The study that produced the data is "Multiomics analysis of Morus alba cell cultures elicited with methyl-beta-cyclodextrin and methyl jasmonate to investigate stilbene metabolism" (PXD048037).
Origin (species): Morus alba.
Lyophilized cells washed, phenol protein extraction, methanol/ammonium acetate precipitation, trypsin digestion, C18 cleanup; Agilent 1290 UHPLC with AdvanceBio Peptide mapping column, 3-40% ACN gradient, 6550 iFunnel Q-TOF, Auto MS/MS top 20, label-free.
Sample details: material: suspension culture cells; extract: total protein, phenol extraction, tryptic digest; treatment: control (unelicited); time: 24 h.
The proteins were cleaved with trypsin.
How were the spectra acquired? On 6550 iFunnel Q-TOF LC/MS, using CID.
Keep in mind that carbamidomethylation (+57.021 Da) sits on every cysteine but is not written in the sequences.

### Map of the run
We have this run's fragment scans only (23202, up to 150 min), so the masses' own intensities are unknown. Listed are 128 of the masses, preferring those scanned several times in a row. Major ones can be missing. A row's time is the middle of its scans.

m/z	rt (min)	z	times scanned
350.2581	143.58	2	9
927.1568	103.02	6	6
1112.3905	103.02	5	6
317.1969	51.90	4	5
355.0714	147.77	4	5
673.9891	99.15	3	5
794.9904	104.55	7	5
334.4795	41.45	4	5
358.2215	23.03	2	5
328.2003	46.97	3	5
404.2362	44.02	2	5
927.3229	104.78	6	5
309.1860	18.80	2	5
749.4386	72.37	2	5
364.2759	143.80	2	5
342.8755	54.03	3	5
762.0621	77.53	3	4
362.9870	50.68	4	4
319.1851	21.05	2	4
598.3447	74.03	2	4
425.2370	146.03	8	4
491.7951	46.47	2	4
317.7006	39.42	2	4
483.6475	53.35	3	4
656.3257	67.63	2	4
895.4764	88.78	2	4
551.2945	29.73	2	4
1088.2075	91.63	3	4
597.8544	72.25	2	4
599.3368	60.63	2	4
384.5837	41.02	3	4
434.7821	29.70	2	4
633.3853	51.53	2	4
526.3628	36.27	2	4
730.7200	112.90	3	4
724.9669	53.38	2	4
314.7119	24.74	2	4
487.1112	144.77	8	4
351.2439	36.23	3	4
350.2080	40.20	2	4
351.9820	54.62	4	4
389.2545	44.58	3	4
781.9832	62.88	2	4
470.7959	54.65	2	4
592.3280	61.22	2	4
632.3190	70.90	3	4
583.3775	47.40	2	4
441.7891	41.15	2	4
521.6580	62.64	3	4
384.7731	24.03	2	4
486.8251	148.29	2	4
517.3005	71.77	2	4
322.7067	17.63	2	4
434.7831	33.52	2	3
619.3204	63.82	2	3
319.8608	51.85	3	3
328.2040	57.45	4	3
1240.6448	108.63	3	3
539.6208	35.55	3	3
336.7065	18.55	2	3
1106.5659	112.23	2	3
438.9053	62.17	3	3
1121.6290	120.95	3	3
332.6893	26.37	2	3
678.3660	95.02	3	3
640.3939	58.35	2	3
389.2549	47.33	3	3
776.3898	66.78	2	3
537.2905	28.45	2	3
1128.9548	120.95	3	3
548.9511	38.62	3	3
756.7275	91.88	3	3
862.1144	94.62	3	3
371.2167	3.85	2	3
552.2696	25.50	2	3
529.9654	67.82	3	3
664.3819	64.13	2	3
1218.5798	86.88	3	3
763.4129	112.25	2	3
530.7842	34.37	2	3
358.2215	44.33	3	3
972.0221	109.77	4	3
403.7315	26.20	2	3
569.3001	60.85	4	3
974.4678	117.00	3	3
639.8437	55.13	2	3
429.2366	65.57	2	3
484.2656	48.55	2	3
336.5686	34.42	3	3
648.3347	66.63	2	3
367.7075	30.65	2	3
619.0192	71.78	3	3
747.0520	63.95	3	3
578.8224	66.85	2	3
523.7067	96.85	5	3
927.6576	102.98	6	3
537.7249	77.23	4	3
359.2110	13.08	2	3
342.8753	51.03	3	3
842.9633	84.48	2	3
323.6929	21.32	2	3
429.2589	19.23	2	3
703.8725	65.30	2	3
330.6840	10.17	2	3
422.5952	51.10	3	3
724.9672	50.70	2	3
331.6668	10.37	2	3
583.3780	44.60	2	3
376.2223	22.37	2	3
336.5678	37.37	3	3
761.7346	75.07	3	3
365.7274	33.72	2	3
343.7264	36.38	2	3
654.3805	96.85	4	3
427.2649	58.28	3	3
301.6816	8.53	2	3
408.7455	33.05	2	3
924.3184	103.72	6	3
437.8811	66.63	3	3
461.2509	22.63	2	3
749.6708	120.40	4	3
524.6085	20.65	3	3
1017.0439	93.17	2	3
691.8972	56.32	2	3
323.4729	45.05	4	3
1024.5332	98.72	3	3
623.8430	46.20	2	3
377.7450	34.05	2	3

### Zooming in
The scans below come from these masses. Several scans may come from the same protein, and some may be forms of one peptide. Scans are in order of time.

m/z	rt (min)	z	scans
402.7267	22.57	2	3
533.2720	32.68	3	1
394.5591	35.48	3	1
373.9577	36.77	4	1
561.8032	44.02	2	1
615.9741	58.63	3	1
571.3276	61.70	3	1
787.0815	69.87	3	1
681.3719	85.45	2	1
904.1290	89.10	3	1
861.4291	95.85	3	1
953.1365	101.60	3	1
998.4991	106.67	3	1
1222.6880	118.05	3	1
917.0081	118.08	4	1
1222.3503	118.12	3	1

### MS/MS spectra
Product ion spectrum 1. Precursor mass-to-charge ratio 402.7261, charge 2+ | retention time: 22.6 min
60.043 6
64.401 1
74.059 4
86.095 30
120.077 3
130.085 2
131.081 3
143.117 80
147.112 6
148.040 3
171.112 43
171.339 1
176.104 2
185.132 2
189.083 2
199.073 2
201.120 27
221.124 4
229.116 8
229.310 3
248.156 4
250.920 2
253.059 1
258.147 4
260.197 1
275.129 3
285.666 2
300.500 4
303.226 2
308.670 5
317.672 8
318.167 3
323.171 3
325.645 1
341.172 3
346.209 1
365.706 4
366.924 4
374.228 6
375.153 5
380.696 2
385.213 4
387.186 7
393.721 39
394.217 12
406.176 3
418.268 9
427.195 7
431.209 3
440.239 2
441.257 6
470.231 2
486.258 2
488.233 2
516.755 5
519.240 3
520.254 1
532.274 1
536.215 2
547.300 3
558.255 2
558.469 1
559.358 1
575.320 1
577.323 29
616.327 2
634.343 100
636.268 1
Putative peptide: LGSETLGK
Chance of being right: 0.85
Other candidates: none
Protein: Putative disease resistance protein RGA4 (L484_023797, W9R509, Morus notabilis)
Annotated peaks: 147.112 (y1), 418.268 (y4), 547.300 (y5), 634.343 (y6), 317.672 (y6^2), 171.112 (b2), 258.147 (b3), 387.186 (b4), 488.233 (b5), 130.085 (y1-NH3), 201.120 (y4-NH3^2), 616.327 (y6-H2O), 308.670 (y6-H2O^2), 470.231 (b5-H2O), 143.117 (a2), 393.721 (parent-H2O^2), 394.217 (parent-NH3^2), 375.153 (GSET internal), 431.209 (SETL internal), 74.059 (imm(T)), 86.095 (imm(L/I))

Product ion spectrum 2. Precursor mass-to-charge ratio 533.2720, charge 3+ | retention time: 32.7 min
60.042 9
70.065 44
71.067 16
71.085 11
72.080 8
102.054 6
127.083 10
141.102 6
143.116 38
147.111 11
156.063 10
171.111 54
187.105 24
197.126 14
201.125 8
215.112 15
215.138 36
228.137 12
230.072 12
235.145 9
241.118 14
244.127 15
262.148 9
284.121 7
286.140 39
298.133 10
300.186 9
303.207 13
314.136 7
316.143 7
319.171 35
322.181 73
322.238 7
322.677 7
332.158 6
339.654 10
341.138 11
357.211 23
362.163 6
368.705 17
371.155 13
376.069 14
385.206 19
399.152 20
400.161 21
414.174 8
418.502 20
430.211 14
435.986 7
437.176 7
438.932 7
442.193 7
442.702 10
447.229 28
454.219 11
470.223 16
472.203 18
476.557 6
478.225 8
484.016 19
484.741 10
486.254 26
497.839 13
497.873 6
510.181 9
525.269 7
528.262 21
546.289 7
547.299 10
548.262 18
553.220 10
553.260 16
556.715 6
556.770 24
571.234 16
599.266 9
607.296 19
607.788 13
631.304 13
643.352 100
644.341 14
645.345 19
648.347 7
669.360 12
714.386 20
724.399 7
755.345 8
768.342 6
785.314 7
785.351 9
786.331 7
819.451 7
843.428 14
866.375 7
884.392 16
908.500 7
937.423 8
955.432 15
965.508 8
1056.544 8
Putative peptide: AVDVTGPDEAPVQGSR
Chance of being right: 0.90
Other candidates: none
Protein: Glycine-rich protein 2b (L484_024979, W9QKF3, Morus notabilis)
Annotated peaks: 262.148 (y2), 319.171 (y3), 447.229 (y4), 546.289 (y5), 643.352 (y6), 322.181 (y6^2), 714.386 (y7), 843.428 (y8), 528.262 (y10^2), 556.770 (y11^2), 607.296 (y12^2), 171.111 (b2), 286.140 (b3), 385.206 (b4), 486.254 (b5), 755.345 (b8), 884.392 (b9), 955.432 (b10), 430.211 (y4-NH3), 215.112 (y4-H2O^2), 548.262 (y11-NH3^2), 525.269 (b6-H2O), 866.375 (b9-H2O), 937.423 (b10-H2O), 143.116 (a2), 357.211 (a4), 197.126 (PV internal), 201.125 (VT internal), 371.155 (TGPD internal), 399.152 (GPDE internal), 70.065 (imm(P)), 72.080 (imm(V)), 102.054 (imm(E))

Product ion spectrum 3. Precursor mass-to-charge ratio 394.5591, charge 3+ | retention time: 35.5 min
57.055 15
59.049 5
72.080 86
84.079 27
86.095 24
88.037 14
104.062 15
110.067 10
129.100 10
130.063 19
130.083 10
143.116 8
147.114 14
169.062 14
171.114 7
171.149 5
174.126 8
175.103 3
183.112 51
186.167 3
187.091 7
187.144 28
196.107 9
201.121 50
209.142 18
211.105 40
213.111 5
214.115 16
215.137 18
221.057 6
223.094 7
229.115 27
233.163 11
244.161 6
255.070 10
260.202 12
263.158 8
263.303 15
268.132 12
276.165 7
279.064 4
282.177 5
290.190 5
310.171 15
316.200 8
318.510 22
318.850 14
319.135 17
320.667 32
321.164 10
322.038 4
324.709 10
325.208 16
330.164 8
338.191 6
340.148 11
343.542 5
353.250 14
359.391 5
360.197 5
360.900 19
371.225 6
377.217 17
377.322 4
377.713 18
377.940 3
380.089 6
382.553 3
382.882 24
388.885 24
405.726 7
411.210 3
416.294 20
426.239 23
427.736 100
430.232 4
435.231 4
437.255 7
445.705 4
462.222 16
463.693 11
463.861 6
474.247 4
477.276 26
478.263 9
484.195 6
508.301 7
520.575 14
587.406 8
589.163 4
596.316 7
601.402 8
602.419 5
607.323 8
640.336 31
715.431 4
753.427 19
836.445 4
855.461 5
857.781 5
Putative peptide: EVVTIDVHAAK
Chance of being right: 0.99
Other candidates: none
Protein: Rhodanese domain-containing protein (L484_026666, W9SMZ2, Morus notabilis)
Annotated peaks: 147.114 (y1), 426.239 (y4), 263.158 (y5^2), 640.336 (y6), 320.667 (y6^2), 753.427 (y7), 377.217 (y7^2), 427.736 (y8^2), 477.276 (y9^2), 229.115 (b2), 129.100 (y1-H2O), 836.445 (y8-H2O), 211.105 (b2-H2O), 310.171 (b3-H2O), 201.121 (a2), 388.885 (parent-NH3^3), 330.164 (TID internal), 72.080 (imm(V)), 84.079 (imm(K-NH3)), 86.095 (imm(L/I))

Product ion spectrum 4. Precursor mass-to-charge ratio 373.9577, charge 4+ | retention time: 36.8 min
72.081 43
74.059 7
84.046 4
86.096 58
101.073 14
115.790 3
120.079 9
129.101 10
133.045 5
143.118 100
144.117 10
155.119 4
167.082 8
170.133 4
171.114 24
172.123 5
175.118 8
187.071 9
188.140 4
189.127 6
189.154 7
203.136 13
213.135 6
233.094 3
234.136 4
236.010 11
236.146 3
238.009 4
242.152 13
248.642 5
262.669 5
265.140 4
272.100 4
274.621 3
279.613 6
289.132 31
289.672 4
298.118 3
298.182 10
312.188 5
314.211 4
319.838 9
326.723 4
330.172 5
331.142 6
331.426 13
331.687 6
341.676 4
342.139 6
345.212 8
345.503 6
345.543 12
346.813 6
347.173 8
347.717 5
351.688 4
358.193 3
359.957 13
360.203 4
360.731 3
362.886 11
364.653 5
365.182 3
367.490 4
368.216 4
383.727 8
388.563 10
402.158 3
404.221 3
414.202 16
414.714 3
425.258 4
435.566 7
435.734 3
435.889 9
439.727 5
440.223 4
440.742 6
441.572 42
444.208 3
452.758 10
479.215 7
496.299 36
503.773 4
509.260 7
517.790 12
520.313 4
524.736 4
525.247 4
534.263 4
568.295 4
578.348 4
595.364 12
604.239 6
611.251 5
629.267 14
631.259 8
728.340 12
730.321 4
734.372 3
Putative peptide: GLCKPGDAVVALHR
Chance of being right: 0.99
Other candidates: none
Protein: Pyruvate kinase (L484_023055, W9RLI9, Morus notabilis)
Annotated peaks: 175.118 (y1), 425.258 (y3), 213.135 (y3^2), 496.299 (y4), 595.364 (y5), 298.182 (y5^2), 347.717 (y6^2), 517.790 (y10^2), 441.572 (y12^3), 171.114 (b2), 331.142 (b3), 728.340 (b7), 578.348 (y5-NH3), 289.672 (y5-NH3^2), 143.118 (a2), 187.071 (DA internal), 289.132 (CK internal), 72.081 (imm(V)), 86.096 (imm(L/I))

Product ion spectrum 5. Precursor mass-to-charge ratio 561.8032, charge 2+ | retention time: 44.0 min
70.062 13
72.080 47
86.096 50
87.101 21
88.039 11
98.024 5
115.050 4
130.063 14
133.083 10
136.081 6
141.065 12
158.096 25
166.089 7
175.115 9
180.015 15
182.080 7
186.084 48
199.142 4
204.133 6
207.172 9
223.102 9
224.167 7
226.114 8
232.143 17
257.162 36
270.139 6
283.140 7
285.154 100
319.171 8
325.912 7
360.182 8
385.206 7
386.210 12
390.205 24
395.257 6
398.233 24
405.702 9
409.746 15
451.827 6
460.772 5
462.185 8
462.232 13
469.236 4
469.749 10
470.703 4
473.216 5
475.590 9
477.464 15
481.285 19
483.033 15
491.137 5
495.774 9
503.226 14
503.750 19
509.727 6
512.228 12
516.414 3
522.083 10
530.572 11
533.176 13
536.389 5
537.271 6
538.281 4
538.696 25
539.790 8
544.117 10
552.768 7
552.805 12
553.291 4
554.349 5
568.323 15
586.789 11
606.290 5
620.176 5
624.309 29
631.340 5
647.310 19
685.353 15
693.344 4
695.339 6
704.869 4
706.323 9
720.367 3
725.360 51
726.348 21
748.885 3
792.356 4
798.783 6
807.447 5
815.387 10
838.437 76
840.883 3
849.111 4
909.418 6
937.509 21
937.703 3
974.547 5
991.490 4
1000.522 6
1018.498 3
Putative peptide: NAVLTSFASGR
Chance of being right: 0.99
Other candidates: none
Protein: Actin-related protein 4 (L484_003016, W9R529, Morus notabilis)
Annotated peaks: 175.115 (y1), 232.143 (y2), 319.171 (y3), 390.205 (y4), 537.271 (y5), 624.309 (y6), 725.360 (y7), 838.437 (y8), 937.509 (y9), 186.084 (b2), 285.154 (b3), 398.233 (b4), 606.290 (y6-H2O), 495.774 (y10-H2O^2), 481.285 (b5-H2O), 257.162 (a3), 553.291 (parent-NH3^2), 72.080 (imm(V)), 86.096 (imm(L/I))

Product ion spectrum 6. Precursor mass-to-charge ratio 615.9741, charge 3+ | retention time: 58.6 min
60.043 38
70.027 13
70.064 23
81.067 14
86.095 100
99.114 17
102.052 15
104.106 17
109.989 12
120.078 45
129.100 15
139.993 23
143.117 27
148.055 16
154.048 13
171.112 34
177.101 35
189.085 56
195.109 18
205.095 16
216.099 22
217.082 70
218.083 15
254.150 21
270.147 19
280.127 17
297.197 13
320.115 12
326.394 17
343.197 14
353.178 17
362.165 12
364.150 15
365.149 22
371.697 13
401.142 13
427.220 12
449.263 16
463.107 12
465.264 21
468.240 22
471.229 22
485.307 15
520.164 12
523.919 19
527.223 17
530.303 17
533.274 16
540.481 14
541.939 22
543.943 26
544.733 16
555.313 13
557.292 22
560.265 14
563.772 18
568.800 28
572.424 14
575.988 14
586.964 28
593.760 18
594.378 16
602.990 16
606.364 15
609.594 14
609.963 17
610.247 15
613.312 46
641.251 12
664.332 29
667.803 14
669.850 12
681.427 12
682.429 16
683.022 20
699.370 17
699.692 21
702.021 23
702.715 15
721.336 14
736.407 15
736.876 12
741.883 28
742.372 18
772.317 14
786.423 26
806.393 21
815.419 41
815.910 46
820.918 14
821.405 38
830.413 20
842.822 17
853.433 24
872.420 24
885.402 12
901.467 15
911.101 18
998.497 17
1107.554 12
Putative peptide: SEFGSIVWSNAEHQVR
Chance of being right: 0.90
Other candidates: none
Protein: Subtilisin-like protease (L484_027403, W9R6D5, Morus notabilis)
Annotated peaks: 853.433 (y7), 427.220 (y7^2), 563.772 (y9^2), 613.312 (y10^2), 669.850 (y11^2), 741.883 (y13^2), 815.419 (y14^2), 543.943 (y14^3), 586.964 (y15^3), 217.082 (b2), 364.150 (b3), 806.393 (y14-H2O^2), 60.043 (a1), 189.085 (a2), 609.963 (parent-H2O^3), 86.095 (imm(L/I)), 120.078 (imm(F)), 218.083 (b2 M+1)

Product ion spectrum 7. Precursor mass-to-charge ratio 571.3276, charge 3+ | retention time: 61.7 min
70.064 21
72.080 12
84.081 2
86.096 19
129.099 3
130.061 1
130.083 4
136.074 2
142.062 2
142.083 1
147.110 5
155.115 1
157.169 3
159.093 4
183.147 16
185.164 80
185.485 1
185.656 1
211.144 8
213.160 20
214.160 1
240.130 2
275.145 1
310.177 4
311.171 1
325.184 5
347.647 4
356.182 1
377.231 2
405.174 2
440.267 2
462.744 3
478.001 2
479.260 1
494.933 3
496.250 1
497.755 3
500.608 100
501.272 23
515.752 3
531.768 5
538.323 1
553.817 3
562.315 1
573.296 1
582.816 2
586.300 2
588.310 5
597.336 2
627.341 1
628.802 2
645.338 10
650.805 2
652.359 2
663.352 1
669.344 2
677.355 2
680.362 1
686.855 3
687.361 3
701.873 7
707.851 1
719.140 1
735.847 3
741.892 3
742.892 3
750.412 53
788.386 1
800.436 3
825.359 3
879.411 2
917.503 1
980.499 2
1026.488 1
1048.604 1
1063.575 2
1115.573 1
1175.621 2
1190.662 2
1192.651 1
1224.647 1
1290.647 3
Putative peptide: LVPINLQNRPAWYK
Chance of being right: 0.99
Other candidates: none
Protein: glutathione transferase (L484_005714, W9QWL1, Morus notabilis)
Annotated peaks: 147.110 (y1), 310.177 (y2), 496.250 (y3), 531.768 (y8^2), 1175.621 (y9), 588.310 (y9^2), 645.338 (y10^2), 701.873 (y11^2), 750.412 (y12^2), 213.160 (b2), 1048.604 (b9), 130.083 (y1-NH3), 741.892 (y12-NH3^2), 185.164 (a2), 325.184 (PIN internal), 680.362 (PINLQN internal), 70.064 (imm(P)), 72.080 (imm(V)), 84.081 (imm(K-NH3)), 86.096 (imm(L/I)), 136.074 (imm(Y)), 159.093 (imm(W))

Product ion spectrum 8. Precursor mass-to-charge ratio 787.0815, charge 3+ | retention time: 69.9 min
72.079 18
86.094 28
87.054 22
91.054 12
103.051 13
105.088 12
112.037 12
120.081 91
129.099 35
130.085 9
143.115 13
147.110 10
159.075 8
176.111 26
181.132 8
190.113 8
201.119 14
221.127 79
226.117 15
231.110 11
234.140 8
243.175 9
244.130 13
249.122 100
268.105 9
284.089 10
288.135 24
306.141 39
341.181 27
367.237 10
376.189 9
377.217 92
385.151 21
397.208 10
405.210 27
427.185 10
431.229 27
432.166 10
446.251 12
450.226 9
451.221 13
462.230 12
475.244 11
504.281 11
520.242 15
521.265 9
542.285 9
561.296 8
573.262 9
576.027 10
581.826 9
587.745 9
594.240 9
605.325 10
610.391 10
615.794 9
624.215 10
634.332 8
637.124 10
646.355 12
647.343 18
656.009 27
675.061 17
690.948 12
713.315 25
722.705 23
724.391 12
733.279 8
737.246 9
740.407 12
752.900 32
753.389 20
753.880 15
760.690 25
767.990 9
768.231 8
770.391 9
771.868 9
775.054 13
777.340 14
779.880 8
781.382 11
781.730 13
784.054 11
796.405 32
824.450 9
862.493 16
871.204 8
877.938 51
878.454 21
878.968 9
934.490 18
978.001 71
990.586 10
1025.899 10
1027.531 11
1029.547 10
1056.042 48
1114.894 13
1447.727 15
Putative peptide: FTGVSLYSGPGMGDKPVGLVYSK
Chance of being right: 0.90
Other candidates: none
Protein: Subtilisin-like protease (L484_027403, W9R6D5, Morus notabilis)
Annotated peaks: 397.208 (y3), 862.493 (y8), 990.586 (y9), 581.826 (y11^2), 647.343 (y12^2), 724.391 (y14^2), 752.900 (y15^2), 796.405 (y16^2), 877.938 (y17^2), 934.490 (y18^2), 978.001 (y19^2), 1027.531 (y20^2), 1056.042 (y21^2), 249.122 (b2), 306.141 (b3), 405.210 (b4), 605.325 (b6), 130.085 (y1-NH3), 231.110 (b2-H2O), 288.135 (b3-H2O), 221.127 (a2), 377.217 (a4), 781.382 (parent-NH3^3), 159.075 (TG internal), 244.130 (DK internal), 341.181 (DKP internal), 72.079 (imm(V)), 86.094 (imm(L/I)), 120.081 (imm(F))

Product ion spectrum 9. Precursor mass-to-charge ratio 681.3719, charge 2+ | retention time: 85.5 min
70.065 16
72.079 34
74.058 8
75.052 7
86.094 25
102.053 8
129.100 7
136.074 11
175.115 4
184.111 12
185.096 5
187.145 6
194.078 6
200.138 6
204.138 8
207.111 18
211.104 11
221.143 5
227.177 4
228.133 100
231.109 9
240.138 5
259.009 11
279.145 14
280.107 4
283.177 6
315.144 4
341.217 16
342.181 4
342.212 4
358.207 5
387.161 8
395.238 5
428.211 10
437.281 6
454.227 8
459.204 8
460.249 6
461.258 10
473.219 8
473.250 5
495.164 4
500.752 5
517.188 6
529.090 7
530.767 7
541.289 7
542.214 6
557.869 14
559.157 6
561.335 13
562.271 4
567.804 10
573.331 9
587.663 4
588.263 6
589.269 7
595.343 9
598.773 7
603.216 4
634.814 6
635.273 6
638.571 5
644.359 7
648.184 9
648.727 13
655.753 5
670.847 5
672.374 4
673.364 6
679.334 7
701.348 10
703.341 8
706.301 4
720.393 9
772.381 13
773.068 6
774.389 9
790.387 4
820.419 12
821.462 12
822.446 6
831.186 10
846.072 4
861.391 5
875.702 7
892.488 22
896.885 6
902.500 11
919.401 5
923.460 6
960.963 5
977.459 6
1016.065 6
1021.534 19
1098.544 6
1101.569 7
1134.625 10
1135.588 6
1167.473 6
Putative peptide: LNIEATFLDGLR
Chance of being right: 0.90
Other candidates: none
Protein: acetylglutamate kinase (L484_014915, W9QZE4, Morus notabilis)
Annotated peaks: 175.115 (y1), 460.249 (y4), 573.331 (y5), 720.393 (y6), 821.462 (y7), 892.488 (y8), 1021.534 (y9), 1134.625 (y10), 567.804 (y10^2), 228.133 (b2), 341.217 (b3), 541.289 (b5), 902.500 (b8), 211.104 (b2-NH3), 772.381 (b7-NH3), 200.138 (a2), 672.374 (parent-H2O^2), 428.211 (NIEA internal), 74.058 (imm(T)), 86.094 (imm(L/I)), 102.053 (imm(E))

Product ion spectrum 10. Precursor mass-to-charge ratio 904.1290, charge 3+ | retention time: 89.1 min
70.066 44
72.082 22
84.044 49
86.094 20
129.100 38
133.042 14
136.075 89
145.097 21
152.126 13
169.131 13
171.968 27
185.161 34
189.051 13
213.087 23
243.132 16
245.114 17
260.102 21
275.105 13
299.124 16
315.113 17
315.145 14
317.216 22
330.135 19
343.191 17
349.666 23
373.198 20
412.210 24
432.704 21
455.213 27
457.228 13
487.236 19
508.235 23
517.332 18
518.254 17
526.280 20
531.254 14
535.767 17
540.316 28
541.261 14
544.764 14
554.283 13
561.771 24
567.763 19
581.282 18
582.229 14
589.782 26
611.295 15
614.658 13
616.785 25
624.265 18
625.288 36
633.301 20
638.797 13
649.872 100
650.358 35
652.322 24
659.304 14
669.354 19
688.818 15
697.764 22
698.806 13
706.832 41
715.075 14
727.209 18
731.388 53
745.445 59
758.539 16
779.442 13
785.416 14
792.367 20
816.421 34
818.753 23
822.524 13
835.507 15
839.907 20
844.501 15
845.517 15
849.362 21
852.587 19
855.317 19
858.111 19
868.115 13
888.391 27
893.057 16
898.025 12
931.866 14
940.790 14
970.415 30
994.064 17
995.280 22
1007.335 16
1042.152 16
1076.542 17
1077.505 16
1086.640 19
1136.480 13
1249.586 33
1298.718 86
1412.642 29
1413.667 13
Putative peptide: KGGPSLEFTCTAYPDEIVIDSLAVK
Chance of being right: 0.99
Other candidates: none
Protein: Mitochondrial glycoprotein (L484_009891, W9S1Z5, Morus notabilis)
Annotated peaks: 317.216 (y3), 517.332 (y5), 745.445 (y7), 844.501 (y8), 1086.640 (y10), 1298.718 (y12), 649.872 (y12^2), 731.388 (y13^2), 540.316 (b6), 669.354 (b7), 816.421 (b8), 1077.505 (b10), 589.782 (b11^2), 1249.586 (b12), 625.288 (b12^2), 1412.642 (b13), 706.832 (b13^2), 652.322 (b7-NH3), 616.785 (b12-NH3^2), 455.213 (PDEI internal), 457.228 (DEIV internal), 554.283 (PDEIV internal), 70.066 (imm(P)), 72.082 (imm(V)), 84.044 (imm(E-H2O)), 86.094 (imm(L/I)), 133.042 (imm(C(cam))), 136.075 (imm(Y))

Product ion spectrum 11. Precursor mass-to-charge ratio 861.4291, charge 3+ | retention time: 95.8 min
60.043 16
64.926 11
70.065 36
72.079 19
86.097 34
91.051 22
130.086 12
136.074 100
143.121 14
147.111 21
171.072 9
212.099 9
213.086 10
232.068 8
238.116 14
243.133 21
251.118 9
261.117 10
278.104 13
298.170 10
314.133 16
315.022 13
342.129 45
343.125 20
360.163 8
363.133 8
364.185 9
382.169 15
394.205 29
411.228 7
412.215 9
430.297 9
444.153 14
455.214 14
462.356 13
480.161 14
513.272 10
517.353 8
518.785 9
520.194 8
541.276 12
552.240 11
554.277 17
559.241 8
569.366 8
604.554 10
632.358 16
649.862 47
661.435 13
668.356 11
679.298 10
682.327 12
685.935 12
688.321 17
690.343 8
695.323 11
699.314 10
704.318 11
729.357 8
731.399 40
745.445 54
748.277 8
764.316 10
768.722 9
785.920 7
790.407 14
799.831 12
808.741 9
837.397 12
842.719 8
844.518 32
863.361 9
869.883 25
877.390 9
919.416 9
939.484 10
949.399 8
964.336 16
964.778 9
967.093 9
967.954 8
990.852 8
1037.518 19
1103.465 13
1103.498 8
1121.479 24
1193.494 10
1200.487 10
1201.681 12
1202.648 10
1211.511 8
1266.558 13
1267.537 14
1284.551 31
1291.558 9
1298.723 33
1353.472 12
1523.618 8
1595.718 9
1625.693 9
Compared with scan 10, this peptide measures about 128.10 Da lighter. Shared peaks include scan 10's y7, y8, y12, y12^2 and y13^2. Moved by the same mass: scan 10's b6 to 412.215 (b5 here), b8 to 688.321 (b7 here), b10 to 949.399 (b9 here), b12 to 1121.479 (b11 here), b13 to 1284.551 (b12 here).
Putative peptide: GGPSLEFTCTAYPDEIVIDSLAVK
Chance of being right: 0.99
Other candidates: none
Protein: Mitochondrial glycoprotein (L484_009891, W9S1Z5, Morus notabilis)
Annotated peaks: 147.111 (y1), 430.297 (y4), 632.358 (y6), 745.445 (y7), 844.518 (y8), 1201.681 (y11), 1298.723 (y12), 649.862 (y12^2), 731.399 (y13^2), 212.099 (b3), 412.215 (b5), 688.321 (b7), 949.399 (b9), 1121.479 (b11), 1284.551 (b12), 1625.693 (b15), 130.086 (y1-NH3), 394.205 (b5-H2O), 1103.498 (b11-H2O), 1266.558 (b12-H2O), 213.086 (PD internal), 243.133 (LE internal), 342.129 (PDE internal), 363.133 (TCT internal), 455.214 (PDEI internal), 554.277 (PDEIV internal), 60.043 (imm(S)), 70.065 (imm(P)), 72.079 (imm(V)), 86.097 (imm(L/I)), 136.074 (imm(Y))

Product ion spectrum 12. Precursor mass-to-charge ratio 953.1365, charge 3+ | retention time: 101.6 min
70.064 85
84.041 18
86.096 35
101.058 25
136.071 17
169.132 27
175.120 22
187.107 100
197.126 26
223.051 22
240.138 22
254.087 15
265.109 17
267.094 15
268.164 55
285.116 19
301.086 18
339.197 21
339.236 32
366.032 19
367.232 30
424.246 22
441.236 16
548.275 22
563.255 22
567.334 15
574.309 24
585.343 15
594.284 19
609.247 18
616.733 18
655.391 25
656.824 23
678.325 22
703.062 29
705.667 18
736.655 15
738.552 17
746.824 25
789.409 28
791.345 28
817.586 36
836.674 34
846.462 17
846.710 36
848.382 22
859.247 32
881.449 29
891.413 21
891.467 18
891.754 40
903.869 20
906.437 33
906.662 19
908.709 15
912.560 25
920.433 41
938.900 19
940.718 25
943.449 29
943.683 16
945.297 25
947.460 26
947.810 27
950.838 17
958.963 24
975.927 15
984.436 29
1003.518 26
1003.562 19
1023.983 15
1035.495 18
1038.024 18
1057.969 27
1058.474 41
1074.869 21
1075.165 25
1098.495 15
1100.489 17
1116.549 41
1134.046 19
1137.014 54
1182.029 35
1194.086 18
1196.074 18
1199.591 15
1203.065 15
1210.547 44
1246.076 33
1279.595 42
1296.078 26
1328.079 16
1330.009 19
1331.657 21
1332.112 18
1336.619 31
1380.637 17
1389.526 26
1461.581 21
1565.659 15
Putative peptide: unassigned

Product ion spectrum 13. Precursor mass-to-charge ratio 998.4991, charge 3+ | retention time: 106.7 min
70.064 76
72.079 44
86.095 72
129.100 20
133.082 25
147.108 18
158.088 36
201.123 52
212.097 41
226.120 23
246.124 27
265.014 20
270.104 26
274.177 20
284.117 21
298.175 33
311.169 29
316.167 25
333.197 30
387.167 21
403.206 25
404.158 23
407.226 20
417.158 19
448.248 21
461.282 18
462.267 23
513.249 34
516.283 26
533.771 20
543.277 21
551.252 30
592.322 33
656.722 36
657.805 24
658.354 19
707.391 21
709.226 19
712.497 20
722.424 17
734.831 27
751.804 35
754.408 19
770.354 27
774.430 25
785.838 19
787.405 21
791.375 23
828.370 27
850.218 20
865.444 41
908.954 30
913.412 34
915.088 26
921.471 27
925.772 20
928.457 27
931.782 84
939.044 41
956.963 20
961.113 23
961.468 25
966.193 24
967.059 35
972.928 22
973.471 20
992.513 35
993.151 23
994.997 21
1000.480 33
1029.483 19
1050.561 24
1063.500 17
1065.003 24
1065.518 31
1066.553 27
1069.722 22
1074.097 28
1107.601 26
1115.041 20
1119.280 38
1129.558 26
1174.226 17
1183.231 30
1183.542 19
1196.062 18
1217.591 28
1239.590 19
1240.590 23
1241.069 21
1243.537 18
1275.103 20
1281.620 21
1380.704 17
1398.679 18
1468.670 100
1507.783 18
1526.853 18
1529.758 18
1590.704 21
Putative peptide: no peptide assigned

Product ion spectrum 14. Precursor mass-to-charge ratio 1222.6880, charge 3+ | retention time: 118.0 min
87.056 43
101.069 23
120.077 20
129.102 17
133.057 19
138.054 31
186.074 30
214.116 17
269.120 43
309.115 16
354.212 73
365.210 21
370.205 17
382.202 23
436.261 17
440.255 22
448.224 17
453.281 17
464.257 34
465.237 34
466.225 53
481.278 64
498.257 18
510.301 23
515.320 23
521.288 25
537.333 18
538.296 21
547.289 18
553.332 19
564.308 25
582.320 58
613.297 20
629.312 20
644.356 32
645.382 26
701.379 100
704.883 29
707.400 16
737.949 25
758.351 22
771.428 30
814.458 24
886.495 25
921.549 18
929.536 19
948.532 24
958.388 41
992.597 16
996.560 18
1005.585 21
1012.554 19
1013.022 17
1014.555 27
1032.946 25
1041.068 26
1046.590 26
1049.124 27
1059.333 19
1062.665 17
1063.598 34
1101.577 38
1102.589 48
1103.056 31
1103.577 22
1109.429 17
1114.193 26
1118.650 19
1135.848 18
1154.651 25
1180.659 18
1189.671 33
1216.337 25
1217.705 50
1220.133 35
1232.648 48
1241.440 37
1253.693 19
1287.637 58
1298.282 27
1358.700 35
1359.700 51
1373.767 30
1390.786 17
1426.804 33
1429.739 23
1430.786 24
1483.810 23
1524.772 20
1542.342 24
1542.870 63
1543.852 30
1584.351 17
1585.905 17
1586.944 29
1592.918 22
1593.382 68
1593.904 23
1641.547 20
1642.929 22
Putative peptide: GPNLVTPQILKPDVIGPGVNILAAWSEAIGPTGLEK selected as M+1
Chance of being right: 0.90
Other candidates: none
Protein: Subtilisin-like protease (L484_027403, W9R6D5, Morus notabilis)
Annotated peaks: 644.356 (y6), 701.379 (y7), 814.458 (y8), 1014.555 (y10), 1101.577 (y11), 1287.637 (y12), 1358.700 (y13), 1429.739 (y14), 1542.342 (y30^2), 269.120 (b3), 382.202 (b4), 481.278 (b5), 582.320 (b6), 1373.767 (b13), 1585.905 (b15), 1642.929 (b16), 948.532 (b19^2), 1005.585 (b20^2), 1118.650 (b22^2), 1189.671 (b24^2), 1390.786 (b27^2), 129.102 (y1-H2O), 1524.772 (y15-H2O), 1584.351 (y31-NH3^2), 464.257 (b5-NH3), 564.308 (b6-H2O), 996.560 (b20-H2O^2), 1180.659 (b24-H2O^2), 354.212 (a4), 453.281 (a5), 1216.337 (parent-H2O^3), 101.069 (imm(Q)), 1102.589 (y11 M+1), 1359.700 (y13 M+1)

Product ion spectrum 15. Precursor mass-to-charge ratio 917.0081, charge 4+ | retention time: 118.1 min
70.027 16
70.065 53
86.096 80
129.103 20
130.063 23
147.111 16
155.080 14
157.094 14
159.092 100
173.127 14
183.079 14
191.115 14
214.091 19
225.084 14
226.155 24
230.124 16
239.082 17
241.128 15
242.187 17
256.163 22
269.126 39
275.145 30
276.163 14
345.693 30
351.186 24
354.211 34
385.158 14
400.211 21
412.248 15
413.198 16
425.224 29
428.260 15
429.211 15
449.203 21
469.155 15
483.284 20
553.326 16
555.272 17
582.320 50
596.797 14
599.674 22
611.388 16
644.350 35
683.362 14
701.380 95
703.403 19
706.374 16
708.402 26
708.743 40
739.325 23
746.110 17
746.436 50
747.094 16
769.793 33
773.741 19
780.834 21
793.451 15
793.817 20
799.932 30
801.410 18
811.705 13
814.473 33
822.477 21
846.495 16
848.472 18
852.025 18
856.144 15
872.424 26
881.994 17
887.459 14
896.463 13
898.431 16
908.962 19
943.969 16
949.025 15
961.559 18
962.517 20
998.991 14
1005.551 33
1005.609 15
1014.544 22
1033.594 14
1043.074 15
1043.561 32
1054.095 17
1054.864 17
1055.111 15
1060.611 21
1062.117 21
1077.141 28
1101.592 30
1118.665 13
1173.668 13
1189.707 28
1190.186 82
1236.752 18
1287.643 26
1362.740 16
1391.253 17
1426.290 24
Putative peptide: GPNLVTPQILKPDVIGPGVNILAAWSEAIGPTGLEK
Chance of being right: 0.90
Other candidates: none
Protein: Subtilisin-like protease (L484_027403, W9R6D5, Morus notabilis)
Annotated peaks: 147.111 (y1), 644.350 (y6), 701.380 (y7), 814.473 (y8), 1014.544 (y10), 1101.592 (y11), 1287.643 (y12), 155.080 (b2), 269.126 (b3), 582.320 (b6), 1033.594 (b10), 1062.117 (b21^2), 1118.665 (b22^2), 1189.707 (b24^2), 1426.290 (b28^2), 129.103 (y1-H2O), 683.362 (y7-H2O), 706.374 (y14-H2O^2), 241.128 (a3), 1005.609 (a10), 256.163 (LAA internal), 70.065 (imm(P)), 86.096 (imm(L/I)), 159.092 (imm(W))

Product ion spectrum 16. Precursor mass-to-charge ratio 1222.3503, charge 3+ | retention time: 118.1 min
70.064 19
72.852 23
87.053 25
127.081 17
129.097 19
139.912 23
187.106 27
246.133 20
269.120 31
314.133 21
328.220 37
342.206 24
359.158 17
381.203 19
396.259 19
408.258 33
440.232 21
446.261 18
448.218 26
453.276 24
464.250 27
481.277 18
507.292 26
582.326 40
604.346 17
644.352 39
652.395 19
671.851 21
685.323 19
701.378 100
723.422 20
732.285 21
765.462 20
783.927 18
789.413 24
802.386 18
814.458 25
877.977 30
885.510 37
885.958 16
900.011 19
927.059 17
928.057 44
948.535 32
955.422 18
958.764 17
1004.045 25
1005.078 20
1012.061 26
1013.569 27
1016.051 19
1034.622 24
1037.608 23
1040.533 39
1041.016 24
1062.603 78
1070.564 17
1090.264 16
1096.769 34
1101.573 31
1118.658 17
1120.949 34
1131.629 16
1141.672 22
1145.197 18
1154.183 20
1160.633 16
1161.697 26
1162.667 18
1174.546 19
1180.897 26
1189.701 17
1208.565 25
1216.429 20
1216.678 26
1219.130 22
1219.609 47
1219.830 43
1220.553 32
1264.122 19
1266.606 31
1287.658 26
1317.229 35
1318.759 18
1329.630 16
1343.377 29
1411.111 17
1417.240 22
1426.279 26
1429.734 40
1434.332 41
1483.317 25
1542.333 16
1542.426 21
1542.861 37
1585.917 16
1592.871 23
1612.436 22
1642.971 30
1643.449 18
The same neutral mass as scan 15, at another charge and at about the same time. Shared peaks include scan 15's b22^2, b24^2, b28^2, y6, y7, y8, y11 and y12.
Putative peptide: GPNLVTPQILKPDVIGPGVNILAAWSEAIGPTGLEK
Chance of being right: 0.90
Other candidates: none
Protein: Subtilisin-like protease (L484_027403, W9R6D5, Morus notabilis)
Annotated peaks: 446.261 (y4), 644.352 (y6), 701.378 (y7), 814.458 (y8), 885.510 (y9), 1101.573 (y11), 1287.658 (y12), 1429.734 (y14), 1012.061 (y20^2), 1542.333 (y30^2), 1592.871 (y31^2), 269.120 (b3), 481.277 (b5), 582.326 (b6), 1161.697 (b11), 1585.917 (b15), 1642.971 (b16), 948.535 (b19^2), 1118.658 (b22^2), 1154.183 (b23^2), 1189.701 (b24^2), 1426.279 (b28^2), 464.250 (b5-NH3), 789.413 (b8-H2O), 1317.229 (b26-H2O^2), 1216.678 (parent-NH3^3), 70.064 (imm(P))

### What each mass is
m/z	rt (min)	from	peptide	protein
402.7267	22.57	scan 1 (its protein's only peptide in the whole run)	LGSETLGK	Putative disease resistance protein RGA4 (W9R509) (rests on one peptide)
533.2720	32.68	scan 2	AVDVTGPDEAPVQGSR	Glycine-rich protein 2b (W9QKF3)
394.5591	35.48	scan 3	EVVTIDVHAAK	Rhodanese domain-containing protein (W9SMZ2)
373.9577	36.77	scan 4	GLCKPGDAVVALHR	Pyruvate kinase (W9RLI9)
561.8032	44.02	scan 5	NAVLTSFASGR	Actin-related protein 4 (W9R529)
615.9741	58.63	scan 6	SEFGSIVWSNAEHQVR	Subtilisin-like protease (W9R6D5)
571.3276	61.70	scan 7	LVPINLQNRPAWYK	glutathione transferase (W9QWL1)
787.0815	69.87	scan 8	FTGVSLYSGPGMGDKPVGLVYSK	Subtilisin-like protease (W9R6D5)
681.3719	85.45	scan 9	LNIEATFLDGLR	acetylglutamate kinase (W9QZE4)
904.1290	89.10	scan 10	KGGPSLEFTCTAYPDEIVIDSLAVK	Mitochondrial glycoprotein (W9S1Z5)
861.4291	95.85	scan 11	GGPSLEFTCTAYPDEIVIDSLAVK	Mitochondrial glycoprotein (W9S1Z5)
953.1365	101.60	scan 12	no label	-
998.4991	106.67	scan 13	no label	-
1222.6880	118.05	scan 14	GPNLVTPQILKPDVIGPGVNILAAWSEAIGPTGLEK selected as M+1	Subtilisin-like protease (W9R6D5)
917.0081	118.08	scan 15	GPNLVTPQILKPDVIGPGVNILAAWSEAIGPTGLEK	Subtilisin-like protease (W9R6D5)
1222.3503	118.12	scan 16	GPNLVTPQILKPDVIGPGVNILAAWSEAIGPTGLEK	Subtilisin-like protease (W9R6D5)

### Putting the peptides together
- Scans 6, 8, 14, 15 and 16: 3 peptides of Subtilisin-like protease (L484_027403, W9R6D5, Morus notabilis). These scans cover residues 355-377, 494-529 and 736-751 of its 761 residues.
- Scans 10 and 11: 2 peptides of Mitochondrial glycoprotein (L484_009891, W9S1Z5, Morus notabilis). These scans cover residues 166-190 of its 258 residues.